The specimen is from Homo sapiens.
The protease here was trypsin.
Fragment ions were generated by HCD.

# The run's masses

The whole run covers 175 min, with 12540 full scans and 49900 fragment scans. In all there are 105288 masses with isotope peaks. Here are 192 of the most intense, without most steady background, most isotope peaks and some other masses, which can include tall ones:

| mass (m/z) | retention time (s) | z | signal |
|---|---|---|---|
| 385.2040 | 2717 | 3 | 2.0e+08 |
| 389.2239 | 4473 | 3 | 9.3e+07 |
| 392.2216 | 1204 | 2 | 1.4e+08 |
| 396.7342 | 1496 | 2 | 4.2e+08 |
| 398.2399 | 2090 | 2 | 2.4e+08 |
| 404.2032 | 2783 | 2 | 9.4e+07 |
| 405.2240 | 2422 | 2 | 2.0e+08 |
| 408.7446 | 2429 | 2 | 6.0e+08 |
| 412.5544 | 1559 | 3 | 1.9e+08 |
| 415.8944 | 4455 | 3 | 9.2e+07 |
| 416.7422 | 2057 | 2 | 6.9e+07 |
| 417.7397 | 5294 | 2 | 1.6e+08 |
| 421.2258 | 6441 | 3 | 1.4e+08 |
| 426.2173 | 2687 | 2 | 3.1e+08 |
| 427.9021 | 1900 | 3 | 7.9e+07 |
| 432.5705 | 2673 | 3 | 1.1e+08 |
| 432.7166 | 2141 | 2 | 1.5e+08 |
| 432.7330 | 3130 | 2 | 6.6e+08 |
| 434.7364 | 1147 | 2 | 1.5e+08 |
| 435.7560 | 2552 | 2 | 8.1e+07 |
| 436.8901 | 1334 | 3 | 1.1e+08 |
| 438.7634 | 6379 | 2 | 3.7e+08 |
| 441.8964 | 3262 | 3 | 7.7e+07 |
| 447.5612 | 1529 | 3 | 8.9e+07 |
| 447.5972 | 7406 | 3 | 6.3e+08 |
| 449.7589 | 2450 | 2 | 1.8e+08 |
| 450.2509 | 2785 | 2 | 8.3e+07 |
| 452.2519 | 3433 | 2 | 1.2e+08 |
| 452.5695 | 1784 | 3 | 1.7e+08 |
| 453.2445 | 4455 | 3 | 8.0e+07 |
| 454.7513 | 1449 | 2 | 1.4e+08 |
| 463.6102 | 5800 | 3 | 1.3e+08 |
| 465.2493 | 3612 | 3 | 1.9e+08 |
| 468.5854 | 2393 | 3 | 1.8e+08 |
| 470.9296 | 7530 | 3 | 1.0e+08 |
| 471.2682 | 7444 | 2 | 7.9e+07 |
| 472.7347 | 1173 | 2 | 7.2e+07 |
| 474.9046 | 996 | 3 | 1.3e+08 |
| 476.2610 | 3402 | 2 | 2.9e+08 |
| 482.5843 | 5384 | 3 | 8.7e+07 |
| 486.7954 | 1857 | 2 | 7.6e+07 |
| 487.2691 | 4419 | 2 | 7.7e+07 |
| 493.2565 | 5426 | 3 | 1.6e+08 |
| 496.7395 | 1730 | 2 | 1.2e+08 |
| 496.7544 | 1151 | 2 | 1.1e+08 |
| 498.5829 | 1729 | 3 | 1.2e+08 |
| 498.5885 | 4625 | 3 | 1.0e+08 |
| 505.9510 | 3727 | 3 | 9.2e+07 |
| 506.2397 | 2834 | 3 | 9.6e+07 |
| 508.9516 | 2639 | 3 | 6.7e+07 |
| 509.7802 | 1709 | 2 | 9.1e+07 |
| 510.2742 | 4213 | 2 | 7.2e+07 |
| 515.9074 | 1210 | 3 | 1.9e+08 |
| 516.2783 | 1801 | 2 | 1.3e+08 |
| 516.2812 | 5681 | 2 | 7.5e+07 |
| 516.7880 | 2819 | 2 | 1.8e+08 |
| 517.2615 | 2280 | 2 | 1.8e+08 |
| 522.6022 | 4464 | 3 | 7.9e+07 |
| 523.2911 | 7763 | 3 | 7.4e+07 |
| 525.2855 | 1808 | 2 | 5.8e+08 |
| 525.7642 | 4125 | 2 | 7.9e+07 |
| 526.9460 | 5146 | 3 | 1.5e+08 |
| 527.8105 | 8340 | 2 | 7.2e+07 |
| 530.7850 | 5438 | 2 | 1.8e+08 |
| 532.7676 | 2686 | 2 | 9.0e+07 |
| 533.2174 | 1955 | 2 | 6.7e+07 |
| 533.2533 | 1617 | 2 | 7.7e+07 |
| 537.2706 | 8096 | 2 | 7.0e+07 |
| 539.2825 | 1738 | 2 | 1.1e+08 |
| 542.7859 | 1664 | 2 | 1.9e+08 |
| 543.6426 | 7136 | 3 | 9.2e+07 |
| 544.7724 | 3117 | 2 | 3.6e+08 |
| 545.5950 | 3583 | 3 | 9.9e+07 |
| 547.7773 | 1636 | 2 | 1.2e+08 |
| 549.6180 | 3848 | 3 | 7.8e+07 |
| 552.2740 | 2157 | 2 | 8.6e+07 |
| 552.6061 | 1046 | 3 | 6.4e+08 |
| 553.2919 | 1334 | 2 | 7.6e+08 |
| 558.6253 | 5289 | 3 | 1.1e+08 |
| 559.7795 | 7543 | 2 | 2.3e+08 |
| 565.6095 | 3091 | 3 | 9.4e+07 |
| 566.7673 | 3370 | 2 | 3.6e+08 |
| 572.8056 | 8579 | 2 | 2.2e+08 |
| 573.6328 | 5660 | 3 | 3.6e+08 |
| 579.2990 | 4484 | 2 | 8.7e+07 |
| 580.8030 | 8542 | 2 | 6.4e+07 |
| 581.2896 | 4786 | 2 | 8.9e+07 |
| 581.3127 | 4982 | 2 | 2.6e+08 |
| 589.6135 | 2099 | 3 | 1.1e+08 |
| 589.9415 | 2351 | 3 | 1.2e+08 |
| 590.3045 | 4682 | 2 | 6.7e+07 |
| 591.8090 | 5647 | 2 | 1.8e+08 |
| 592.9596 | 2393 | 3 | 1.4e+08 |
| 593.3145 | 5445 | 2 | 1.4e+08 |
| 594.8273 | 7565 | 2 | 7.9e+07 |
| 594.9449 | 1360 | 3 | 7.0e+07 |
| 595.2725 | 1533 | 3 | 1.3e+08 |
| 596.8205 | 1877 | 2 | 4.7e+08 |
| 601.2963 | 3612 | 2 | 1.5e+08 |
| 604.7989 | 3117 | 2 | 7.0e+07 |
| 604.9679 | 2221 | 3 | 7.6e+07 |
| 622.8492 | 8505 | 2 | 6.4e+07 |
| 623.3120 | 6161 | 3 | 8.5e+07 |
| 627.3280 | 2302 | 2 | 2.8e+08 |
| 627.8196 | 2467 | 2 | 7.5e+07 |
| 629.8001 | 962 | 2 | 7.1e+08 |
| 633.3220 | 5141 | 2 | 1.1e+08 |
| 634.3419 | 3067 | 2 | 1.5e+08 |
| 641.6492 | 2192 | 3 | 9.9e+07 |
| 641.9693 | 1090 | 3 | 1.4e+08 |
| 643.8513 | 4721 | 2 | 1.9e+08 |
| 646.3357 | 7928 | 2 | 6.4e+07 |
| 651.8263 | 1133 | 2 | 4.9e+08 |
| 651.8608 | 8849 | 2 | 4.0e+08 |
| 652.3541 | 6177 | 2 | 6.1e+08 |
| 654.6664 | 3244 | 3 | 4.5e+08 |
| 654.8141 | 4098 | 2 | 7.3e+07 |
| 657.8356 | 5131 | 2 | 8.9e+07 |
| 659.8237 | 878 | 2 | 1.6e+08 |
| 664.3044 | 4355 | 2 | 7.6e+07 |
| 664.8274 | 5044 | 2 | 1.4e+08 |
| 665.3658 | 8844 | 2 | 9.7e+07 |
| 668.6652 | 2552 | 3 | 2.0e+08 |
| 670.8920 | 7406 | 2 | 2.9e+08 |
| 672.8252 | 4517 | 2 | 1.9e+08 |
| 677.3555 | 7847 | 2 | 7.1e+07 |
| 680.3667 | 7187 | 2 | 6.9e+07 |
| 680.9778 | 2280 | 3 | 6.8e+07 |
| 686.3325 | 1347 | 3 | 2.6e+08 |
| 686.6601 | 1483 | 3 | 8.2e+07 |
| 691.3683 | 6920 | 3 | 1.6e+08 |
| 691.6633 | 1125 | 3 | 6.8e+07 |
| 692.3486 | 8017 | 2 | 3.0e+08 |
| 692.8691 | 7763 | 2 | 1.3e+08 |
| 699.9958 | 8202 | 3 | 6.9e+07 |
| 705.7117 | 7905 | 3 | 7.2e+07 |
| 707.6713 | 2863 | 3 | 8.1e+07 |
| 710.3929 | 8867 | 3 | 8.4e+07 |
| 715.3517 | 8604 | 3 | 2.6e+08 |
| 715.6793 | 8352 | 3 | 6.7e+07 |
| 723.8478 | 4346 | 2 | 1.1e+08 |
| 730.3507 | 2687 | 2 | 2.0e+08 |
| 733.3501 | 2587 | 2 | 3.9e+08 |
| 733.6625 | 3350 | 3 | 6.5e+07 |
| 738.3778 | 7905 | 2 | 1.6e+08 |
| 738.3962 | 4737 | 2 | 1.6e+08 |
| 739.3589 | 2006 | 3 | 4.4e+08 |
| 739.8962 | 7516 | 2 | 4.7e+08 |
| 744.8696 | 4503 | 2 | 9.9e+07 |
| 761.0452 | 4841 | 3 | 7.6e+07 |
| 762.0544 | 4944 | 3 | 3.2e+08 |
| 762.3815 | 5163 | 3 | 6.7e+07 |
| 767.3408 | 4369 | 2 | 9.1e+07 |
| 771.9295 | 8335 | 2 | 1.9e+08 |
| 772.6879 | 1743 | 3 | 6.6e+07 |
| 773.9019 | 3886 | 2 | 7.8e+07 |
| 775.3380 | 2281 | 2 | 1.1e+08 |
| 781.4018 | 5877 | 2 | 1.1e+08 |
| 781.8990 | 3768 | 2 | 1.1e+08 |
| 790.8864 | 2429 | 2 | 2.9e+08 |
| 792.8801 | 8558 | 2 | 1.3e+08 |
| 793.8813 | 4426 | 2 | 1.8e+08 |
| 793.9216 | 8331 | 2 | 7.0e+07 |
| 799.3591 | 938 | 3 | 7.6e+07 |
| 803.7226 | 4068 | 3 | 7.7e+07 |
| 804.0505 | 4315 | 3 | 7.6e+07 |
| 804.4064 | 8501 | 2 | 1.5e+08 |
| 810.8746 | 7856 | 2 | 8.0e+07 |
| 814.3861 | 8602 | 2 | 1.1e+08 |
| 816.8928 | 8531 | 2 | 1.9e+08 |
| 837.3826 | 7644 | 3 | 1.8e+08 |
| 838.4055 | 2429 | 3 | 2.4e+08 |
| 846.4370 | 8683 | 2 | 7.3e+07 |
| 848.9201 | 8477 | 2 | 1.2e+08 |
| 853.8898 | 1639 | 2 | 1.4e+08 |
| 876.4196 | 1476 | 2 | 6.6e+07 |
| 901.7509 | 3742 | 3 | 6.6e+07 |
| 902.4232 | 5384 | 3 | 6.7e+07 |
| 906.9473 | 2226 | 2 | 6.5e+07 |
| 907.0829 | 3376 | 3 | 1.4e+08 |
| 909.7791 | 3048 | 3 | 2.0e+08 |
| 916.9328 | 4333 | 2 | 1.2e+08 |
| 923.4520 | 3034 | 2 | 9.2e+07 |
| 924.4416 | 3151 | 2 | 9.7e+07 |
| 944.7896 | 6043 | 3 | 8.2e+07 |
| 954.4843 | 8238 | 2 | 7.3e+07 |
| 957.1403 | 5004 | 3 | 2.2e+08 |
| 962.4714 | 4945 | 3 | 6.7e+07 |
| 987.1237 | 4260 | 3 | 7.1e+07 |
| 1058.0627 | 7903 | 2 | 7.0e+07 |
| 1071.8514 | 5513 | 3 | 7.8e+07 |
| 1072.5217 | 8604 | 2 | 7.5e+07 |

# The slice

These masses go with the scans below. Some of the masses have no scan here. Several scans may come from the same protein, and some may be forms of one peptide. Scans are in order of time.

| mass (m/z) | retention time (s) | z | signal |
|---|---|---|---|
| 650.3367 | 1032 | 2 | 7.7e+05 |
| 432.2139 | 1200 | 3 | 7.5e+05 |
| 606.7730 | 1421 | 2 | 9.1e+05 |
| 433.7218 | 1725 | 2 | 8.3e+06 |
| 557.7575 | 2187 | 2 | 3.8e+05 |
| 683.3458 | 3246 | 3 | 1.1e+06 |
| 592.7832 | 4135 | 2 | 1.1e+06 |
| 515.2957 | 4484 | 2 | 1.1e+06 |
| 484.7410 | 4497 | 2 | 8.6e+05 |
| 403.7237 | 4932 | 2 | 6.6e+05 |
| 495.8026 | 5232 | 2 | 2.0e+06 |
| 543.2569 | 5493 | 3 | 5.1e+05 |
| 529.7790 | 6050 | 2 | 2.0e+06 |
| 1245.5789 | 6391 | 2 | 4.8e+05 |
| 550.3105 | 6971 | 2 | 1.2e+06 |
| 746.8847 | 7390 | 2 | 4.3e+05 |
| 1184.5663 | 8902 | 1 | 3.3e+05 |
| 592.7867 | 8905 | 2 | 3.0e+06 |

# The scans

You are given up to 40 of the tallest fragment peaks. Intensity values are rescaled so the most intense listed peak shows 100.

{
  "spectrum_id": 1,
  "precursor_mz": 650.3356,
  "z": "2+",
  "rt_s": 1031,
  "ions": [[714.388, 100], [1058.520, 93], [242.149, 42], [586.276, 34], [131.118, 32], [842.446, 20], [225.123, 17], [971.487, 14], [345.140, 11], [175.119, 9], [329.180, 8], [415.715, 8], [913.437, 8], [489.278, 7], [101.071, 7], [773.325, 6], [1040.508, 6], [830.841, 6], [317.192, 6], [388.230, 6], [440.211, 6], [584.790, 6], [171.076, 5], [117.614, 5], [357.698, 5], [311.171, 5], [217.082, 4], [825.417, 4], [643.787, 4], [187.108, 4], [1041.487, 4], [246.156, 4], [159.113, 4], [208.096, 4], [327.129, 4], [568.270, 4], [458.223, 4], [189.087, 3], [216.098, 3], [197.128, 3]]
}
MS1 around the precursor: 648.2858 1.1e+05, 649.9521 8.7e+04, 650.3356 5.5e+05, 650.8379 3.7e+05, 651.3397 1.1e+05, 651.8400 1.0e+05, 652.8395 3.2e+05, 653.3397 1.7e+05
Leading candidate: LQSEQPQTAAAR - 99%
Labelled peaks: 101.07 immonium Q; 175.12 y1; 189.09 int SE-CO; 216.10 int QS; 217.08 int SE; 225.12 b2-NH3; 242.15 b2; 246.16 y2; 311.17 b3-H2O; 317.19 y3; 327.13 int QSE-H2O; 329.18 b3; 345.14 int QSE; 357.70 y7++; 388.23 y4; 440.21 b4-H2O; 458.22 b4; 489.28 y5; 568.27 b5-H2O; 584.79 y11-H2O++; 586.28 b5; 714.39 y7; 825.42 y8-NH3; 842.45 y8; 971.49 y9; 1040.51 y10-H2O; 1041.49 y10-NH3; 1058.52 y10

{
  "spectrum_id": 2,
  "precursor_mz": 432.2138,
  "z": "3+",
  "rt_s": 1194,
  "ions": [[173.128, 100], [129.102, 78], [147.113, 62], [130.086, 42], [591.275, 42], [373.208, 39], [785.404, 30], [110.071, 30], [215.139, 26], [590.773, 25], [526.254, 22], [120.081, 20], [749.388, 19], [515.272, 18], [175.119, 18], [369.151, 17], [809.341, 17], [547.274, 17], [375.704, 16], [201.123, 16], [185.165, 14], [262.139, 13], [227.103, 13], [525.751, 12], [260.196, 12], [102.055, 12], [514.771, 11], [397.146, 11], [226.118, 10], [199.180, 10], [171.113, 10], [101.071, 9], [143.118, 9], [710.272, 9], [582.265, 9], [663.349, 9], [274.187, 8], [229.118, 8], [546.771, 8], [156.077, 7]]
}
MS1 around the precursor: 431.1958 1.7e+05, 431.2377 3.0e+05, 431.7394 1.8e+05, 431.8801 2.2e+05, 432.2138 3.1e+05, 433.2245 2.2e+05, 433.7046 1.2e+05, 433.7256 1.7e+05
Leading candidate: LGSDHPSEVPEK - 90%
Labelled peaks: 102.06 immonium E; 110.07 immonium H; 129.10 y1-H2O; 130.09 y1-NH3; 143.12 a2; 147.11 y1; 171.11 b2; 373.21 y3; 397.15 int GSDH; 582.27 y11-H2O++; 591.28 y11++; 785.40 y7

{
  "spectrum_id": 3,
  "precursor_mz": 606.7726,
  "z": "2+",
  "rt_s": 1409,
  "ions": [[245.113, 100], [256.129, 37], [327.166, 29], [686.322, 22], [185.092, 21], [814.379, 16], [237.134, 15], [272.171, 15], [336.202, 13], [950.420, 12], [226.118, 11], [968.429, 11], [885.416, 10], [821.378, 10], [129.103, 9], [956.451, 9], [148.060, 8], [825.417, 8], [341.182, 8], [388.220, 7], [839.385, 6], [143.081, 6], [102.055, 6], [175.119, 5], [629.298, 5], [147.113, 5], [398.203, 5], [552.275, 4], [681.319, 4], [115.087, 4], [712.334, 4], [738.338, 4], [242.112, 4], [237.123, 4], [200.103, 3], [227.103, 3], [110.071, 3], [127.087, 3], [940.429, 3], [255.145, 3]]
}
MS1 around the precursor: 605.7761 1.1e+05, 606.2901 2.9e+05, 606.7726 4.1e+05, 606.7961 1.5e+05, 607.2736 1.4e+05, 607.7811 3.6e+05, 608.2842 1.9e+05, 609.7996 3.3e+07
Leading candidate: VHVSEEGTEPE - 99%
Labelled peaks: 102.06 immonium E; 110.07 immonium H; 148.06 y1; 227.10 y2-H2O; 237.13 b2; 245.11 y2; 336.20 b3; 552.28 b5; 681.32 b6; 738.34 b7; 821.38 b8-H2O; 839.39 b8; 940.43 a9; 950.42 b9-H2O; 968.43 b9

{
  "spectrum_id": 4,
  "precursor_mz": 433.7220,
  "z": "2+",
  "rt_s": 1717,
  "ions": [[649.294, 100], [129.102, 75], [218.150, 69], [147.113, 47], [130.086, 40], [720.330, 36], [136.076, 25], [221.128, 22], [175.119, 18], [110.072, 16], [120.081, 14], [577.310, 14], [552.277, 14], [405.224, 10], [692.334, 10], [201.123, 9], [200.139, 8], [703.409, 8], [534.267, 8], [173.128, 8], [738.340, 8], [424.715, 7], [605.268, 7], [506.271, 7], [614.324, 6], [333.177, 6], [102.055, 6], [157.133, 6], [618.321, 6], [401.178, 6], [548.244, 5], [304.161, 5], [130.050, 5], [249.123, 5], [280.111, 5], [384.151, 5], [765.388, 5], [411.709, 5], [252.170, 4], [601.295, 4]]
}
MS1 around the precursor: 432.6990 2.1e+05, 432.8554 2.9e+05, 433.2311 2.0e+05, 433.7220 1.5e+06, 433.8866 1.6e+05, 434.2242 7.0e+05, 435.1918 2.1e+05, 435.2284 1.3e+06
Leading candidate: EGVPHEAK - 65%; alternatively other - 35%
Labelled peaks: 102.06 a1; 110.07 immonium H; 129.10 y1-H2O; 130.09 y1-NH3; 147.11 y1; 200.14 y2-H2O; 201.12 y2-NH3; 218.15 y2; 424.72 p-H2O++; 649.29 b6; 692.33 a7; 720.33 b7

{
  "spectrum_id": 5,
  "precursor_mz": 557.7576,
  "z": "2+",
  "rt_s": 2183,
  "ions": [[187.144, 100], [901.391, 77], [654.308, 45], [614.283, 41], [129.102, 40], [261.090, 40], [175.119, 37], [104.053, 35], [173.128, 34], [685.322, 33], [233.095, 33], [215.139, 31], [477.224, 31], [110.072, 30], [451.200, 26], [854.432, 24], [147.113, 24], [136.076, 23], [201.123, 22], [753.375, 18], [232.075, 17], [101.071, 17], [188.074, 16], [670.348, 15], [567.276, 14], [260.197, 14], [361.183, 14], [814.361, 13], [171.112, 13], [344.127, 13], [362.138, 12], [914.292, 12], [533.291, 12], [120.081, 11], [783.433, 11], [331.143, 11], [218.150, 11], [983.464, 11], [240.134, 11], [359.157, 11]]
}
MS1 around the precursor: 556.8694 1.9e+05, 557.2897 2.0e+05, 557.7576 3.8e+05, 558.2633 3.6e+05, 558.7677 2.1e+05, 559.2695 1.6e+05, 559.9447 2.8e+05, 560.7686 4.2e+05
Leading candidate: METVSGYEAK - 99%
Labelled peaks: 104.05 immonium M; 129.10 y1-H2O; 136.08 immonium Y; 147.11 y1; 201.12 y2-NH3; 218.15 y2; 233.10 a2; 261.09 b2; 344.13 b3-H2O; 362.14 b3; 567.28 y5; 654.31 y6; 753.38 y7; 854.43 y8; 983.46 y9
Looks chimeric with: AC(cam)VIHGTDLK [z=2] - 232.08 b2; 260.20 y2; 331.14 b3; 533.29 y5; 670.35 y6; 783.43 y7

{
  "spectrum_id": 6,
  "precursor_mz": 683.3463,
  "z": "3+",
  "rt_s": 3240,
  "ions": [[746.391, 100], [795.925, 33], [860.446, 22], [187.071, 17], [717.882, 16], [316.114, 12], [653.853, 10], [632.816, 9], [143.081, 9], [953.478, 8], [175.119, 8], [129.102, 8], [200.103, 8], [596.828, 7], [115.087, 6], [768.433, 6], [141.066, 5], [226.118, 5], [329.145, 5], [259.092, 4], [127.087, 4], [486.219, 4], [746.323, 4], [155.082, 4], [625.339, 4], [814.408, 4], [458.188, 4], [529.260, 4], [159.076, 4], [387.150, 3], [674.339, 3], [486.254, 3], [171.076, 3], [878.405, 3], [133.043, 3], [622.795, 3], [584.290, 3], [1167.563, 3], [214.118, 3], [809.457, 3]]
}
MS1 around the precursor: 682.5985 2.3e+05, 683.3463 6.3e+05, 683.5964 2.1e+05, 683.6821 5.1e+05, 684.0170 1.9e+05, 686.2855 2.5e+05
Leading candidate: AAGEEVGAGGGPGGGRPGAGTPLR - 90%
Labelled peaks: 115.09 a2; 127.09 int GP-CO; 141.07 int GT-H2O; 143.08 b2; 155.08 int GP; 159.08 int GT; 175.12 y1; 187.07 int GE; 200.10 b3; 226.12 int PGA; 259.09 int EE; 316.11 int GEE; 329.15 b4; 387.15 int AGEE; 458.19 b5; 596.83 y13++; 625.34 y14++; 653.85 y15++; 717.88 y17++; 746.39 y18++; 768.43 y8; 795.93 y19++; 860.45 y20++; 953.48 y22++

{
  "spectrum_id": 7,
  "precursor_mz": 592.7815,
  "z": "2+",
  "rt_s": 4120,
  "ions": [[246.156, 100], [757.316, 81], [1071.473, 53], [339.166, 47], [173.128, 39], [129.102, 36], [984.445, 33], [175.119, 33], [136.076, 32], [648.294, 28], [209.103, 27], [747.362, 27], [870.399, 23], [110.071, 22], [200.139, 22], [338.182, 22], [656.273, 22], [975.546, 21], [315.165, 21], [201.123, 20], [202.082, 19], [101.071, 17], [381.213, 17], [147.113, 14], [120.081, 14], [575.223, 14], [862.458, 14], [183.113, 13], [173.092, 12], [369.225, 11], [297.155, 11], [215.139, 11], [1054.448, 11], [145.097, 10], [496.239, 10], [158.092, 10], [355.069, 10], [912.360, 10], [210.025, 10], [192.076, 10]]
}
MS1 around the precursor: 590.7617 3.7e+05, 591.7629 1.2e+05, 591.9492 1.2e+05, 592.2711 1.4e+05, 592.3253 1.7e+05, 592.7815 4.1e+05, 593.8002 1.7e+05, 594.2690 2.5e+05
Leading candidate: ISNITC(cam)DSFK - 99%
Labelled peaks: 120.08 immonium F; 129.10 y1-H2O; 147.11 y1; 173.13 a2; 183.11 b2-H2O; 201.12 b2; 202.08 int SN; 215.14 int IT; 297.16 b3-H2O; 315.17 b3; 381.21 y3; 496.24 y4; 656.27 y5; 757.32 y6; 870.40 y7; 984.45 y8; 1054.45 y9-NH3; 1071.47 y9

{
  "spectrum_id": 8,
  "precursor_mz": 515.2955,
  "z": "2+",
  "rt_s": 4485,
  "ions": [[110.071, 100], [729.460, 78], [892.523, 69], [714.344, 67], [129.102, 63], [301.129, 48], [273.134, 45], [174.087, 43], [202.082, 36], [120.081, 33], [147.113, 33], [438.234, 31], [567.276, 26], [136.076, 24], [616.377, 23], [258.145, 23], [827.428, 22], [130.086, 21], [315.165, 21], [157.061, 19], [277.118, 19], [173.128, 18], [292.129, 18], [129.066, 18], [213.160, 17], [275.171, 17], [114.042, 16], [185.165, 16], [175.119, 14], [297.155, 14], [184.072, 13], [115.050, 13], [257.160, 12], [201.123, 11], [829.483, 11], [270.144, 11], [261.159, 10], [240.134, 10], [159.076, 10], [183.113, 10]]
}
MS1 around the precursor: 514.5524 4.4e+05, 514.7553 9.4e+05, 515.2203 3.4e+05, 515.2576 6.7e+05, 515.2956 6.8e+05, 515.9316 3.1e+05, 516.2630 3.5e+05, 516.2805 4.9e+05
Leading candidate: HYINLITR - 85%; alternatively other - 15%
Labelled peaks: 110.07 immonium H; 136.08 immonium Y; 175.12 y1; 273.13 a2; 301.13 b2; 616.38 y5; 729.46 y6; 892.52 y7
Looks chimeric with: NSLFEYQK [z=2] - 147.11 y1; 202.08 b2; 275.17 y2; 315.17 b3; 438.23 y3; 567.28 y4; 714.34 y5; 827.43 y6

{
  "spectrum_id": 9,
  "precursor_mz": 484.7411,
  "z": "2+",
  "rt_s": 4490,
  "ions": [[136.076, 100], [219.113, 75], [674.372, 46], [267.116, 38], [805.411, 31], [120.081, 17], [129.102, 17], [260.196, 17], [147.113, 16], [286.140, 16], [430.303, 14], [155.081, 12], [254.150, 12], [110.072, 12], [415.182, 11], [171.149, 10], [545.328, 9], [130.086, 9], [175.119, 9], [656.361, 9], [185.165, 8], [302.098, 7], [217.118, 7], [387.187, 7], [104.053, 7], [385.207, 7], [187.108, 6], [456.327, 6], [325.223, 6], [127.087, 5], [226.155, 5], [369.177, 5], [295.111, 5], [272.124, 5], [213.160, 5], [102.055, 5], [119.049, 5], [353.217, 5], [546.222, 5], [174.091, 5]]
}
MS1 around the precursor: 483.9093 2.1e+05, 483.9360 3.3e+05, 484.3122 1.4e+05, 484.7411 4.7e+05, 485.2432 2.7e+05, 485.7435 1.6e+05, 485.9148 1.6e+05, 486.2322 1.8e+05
Leading candidate: YMEDGLIK - 99%
Labelled peaks: 102.06 immonium E; 104.05 immonium M; 129.10 y1-H2O; 130.09 y1-NH3; 136.08 immonium Y; 147.11 y1; 260.20 y2; 267.12 a2; 286.14 int DGL; 295.11 b2; 302.10 int EDG; 415.18 int EDGL; 430.30 y4; 545.33 y5; 656.36 y6-H2O; 674.37 y6; 805.41 y7

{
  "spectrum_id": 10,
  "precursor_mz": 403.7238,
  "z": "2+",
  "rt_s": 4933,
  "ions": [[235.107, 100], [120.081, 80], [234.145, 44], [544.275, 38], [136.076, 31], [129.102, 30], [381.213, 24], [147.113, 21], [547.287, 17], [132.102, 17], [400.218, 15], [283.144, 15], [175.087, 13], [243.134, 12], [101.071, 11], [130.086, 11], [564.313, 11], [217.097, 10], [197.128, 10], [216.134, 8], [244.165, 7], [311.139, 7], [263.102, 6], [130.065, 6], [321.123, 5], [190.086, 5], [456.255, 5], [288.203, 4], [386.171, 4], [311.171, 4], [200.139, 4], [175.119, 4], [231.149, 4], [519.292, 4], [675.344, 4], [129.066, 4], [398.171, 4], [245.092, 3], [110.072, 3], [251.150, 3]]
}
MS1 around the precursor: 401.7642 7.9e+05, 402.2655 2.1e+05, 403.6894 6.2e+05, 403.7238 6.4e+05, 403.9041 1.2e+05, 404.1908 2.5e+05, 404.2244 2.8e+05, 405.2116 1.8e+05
Leading candidate: KAEAFQL - 55%; alternatively other - 45%
Labelled peaks: 101.07 immonium Q; 120.08 immonium F; 132.10 y1; 200.14 b2; 243.13 y2-NH3; 311.17 b3-H2O; 400.22 b4; 519.29 a5; 547.29 b5; 675.34 b6

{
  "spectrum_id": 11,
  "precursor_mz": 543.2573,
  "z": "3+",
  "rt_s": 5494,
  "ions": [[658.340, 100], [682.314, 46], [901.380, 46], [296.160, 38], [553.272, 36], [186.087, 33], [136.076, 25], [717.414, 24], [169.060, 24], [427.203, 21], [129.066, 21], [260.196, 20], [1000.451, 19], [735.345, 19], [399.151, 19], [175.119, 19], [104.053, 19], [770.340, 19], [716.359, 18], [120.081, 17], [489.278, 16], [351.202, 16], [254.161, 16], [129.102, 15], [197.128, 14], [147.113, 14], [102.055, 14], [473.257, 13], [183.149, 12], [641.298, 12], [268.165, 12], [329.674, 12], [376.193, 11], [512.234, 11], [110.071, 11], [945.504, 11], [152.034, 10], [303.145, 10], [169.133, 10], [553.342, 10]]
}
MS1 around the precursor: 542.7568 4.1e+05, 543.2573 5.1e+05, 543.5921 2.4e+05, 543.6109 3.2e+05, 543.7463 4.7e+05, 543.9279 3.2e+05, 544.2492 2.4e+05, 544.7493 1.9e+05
Leading candidate: GQEAGALVMEVDHDR via the M+1 peak - 99%
Labelled peaks: 102.06 immonium E; 104.05 immonium M; 110.07 immonium H; 169.06 b2-NH3; 175.12 y1; 186.09 b2; 427.20 y3; 641.30 y5; 770.34 y6; 901.38 y7; 1000.45 y8

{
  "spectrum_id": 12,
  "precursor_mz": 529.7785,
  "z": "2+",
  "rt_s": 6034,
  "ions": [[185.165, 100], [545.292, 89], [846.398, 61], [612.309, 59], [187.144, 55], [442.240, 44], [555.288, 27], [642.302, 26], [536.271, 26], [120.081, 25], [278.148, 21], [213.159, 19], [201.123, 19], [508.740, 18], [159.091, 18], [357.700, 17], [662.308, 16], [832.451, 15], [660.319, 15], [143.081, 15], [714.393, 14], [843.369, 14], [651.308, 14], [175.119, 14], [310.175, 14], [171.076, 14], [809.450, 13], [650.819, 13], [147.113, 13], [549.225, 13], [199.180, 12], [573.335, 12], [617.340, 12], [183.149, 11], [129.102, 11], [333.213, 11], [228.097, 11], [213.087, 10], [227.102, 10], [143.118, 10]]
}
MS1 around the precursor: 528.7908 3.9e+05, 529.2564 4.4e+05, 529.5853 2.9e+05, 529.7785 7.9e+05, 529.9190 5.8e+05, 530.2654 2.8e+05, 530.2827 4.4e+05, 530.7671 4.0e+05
Leading candidate: VIWDPDSVK - 99%
Labelled peaks: 129.10 y1-H2O; 147.11 y1; 159.09 immonium W; 185.17 a2; 213.16 b2; 333.21 y3; 545.29 y5; 642.30 y6-H2O; 660.32 y6; 846.40 y7

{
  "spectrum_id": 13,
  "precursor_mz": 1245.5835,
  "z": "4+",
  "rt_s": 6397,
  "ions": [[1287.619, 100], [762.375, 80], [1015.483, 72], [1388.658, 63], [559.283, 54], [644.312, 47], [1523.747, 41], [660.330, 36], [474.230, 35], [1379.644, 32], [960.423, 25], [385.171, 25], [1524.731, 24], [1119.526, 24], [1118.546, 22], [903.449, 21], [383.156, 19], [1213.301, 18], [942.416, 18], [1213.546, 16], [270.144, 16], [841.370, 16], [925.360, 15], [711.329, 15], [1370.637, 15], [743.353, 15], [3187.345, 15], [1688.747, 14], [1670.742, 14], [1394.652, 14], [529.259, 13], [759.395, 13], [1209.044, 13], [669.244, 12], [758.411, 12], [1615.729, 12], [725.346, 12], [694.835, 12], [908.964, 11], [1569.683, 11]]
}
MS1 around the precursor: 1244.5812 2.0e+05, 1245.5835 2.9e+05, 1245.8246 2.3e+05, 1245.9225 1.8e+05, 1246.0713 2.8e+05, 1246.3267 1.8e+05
Leading candidate: unassigned

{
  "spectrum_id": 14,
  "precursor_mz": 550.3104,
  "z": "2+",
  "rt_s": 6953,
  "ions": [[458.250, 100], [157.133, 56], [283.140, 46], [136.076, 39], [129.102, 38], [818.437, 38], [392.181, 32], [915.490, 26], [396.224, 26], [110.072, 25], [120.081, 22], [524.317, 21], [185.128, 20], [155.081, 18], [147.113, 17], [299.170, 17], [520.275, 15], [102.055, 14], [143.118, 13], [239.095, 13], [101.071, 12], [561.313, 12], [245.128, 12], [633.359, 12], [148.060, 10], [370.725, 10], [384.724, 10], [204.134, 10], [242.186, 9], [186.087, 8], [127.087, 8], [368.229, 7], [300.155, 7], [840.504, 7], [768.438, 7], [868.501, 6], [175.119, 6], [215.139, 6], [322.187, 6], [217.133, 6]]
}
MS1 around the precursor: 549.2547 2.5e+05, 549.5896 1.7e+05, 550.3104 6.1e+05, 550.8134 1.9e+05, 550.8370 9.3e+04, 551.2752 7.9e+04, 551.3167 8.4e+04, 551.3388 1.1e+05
Leading candidate: ALPGQLKPFE - 99%
Labelled peaks: 101.07 immonium Q; 102.06 immonium E; 120.08 immonium F; 127.09 int PG-CO; 148.06 y1; 155.08 int PG; 157.13 a2; 185.13 b2; 186.09 int GQ; 217.13 int PF-CO; 242.19 int LK; 245.13 int PF; 283.14 int PGQ; 299.17 int GQL; 392.18 y3; 396.22 int LPGQ; 458.25 y8++; 520.28 y4; 524.32 int PGQLK; 633.36 y5; 818.44 y7; 915.49 y8

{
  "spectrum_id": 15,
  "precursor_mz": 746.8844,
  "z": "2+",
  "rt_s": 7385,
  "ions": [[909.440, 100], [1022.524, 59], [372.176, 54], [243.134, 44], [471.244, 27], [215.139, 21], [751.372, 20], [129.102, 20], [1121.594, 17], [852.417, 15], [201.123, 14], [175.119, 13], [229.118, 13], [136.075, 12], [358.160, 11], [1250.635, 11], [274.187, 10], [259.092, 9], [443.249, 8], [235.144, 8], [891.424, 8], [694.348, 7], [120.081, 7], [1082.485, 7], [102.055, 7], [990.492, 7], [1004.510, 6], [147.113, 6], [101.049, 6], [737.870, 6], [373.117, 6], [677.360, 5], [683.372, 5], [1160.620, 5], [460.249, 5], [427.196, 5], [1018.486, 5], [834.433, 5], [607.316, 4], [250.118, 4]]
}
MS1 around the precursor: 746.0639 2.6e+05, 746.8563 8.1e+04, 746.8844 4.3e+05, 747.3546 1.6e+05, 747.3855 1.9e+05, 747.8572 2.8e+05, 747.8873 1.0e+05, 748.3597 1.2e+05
Leading candidate: IEEVIGTGSFGEVR - 99%
Labelled peaks: 102.06 immonium E; 120.08 immonium F; 175.12 y1; 201.12 int EV-CO; 215.14 a2; 229.12 int EV; 243.13 b2; 259.09 int EE; 274.19 y2; 358.16 int EEV; 372.18 b3; 443.25 a4; 460.25 y4; 471.24 b4; 607.32 y5; 694.35 y6; 751.37 y7; 852.42 y8; 891.42 y9-H2O; 909.44 y9; 1004.51 y10-H2O; 1022.52 y10; 1121.59 y11; 1250.64 y12

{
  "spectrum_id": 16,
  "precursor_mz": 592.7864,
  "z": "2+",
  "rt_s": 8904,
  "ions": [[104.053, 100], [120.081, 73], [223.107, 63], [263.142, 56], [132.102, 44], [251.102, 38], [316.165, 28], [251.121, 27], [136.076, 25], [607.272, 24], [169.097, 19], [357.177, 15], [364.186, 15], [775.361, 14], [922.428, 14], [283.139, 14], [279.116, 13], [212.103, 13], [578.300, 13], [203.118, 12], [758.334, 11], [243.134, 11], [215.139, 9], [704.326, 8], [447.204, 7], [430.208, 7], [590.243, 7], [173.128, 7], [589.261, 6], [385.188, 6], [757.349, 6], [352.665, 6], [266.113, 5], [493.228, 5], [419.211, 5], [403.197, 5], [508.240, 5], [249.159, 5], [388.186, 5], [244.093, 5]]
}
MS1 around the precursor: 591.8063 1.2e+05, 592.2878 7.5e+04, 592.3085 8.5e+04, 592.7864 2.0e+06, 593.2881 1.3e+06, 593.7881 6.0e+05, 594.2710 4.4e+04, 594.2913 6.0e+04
Leading candidate: SYLENPAFML - 99%
Labelled peaks: 104.05 immonium M; 120.08 immonium F; 132.10 y1; 136.08 immonium Y; 169.10 int PA; 212.10 int NP; 215.14 int LE-CO; 223.11 a2; 243.13 int LE; 244.09 int EN; 251.10 b2; 251.12 int FM-CO; 263.14 y2; 279.12 int FM; 283.14 int NPA; 316.17 int PAF; 357.18 int LEN; 364.19 b3; 430.21 int NPAF; 447.20 int PAFM; 493.23 b4; 578.30 y5; 589.26 b5-H2O; 590.24 b5-NH3; 607.27 b5; 704.33 b6; 757.35 b7-H2O; 758.33 b7-NH3; 775.36 b7; 922.43 b8

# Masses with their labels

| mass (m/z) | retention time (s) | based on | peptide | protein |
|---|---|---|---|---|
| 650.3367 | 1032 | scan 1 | LQSEQPQTAAAR | ATP6V1H |
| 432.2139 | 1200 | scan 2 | LGSDHPSEVPEK | ZFYVE1 |
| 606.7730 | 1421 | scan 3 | VHVSEEGTEPE | GSN |
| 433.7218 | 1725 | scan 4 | EGVPHEAK (uncertain) | ZFYVE1, if the peptide is right |
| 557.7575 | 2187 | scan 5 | METVSGYEAK | ANKRD13D |
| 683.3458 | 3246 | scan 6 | AAGEEVGAGGGPGGGRPGAGTPLR | TPRG1L |
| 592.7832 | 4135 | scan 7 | ISNITC(cam)DSFK | PHYHIPL |
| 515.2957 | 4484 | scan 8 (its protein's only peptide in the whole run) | HYINLITR | NPY (rests on one peptide) |
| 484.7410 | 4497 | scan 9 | YMEDGLIK | DPYSL2 (or a close relative) |
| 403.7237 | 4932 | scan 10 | KAEAFQL (uncertain) | FLOT1, if the peptide is right |
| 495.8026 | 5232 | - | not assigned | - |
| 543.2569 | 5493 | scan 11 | GQEAGALVMEVDHDR via the M+1 peak | ANKRD13D |
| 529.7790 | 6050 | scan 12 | VIWDPDSVK | DPYSL2 |
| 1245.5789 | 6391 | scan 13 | not assigned | - |
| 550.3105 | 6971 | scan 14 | ALPGQLKPFE | GSTP1 |
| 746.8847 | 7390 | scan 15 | IEEVIGTGSFGEVR | EPHB6 |
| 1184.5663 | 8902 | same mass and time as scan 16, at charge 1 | SYLENPAFML | DBT |
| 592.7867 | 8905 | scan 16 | SYLENPAFML | DBT |

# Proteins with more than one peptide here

- Scans 5 and 11: 2 peptides of Ankyrin repeat domain-containing protein 13D (ANKRD13D, Q6ZTN6). These scans cover residues 179-193 and 257-266 of its 605 residues.
- Scans 9 and 12: 2 peptides of Dihydropyrimidinase-related protein 2 (DPYSL2, Q16555). These scans cover residues 36-43 and 410-418 of its 572 residues. 1 of the peptides could also come from a close relative.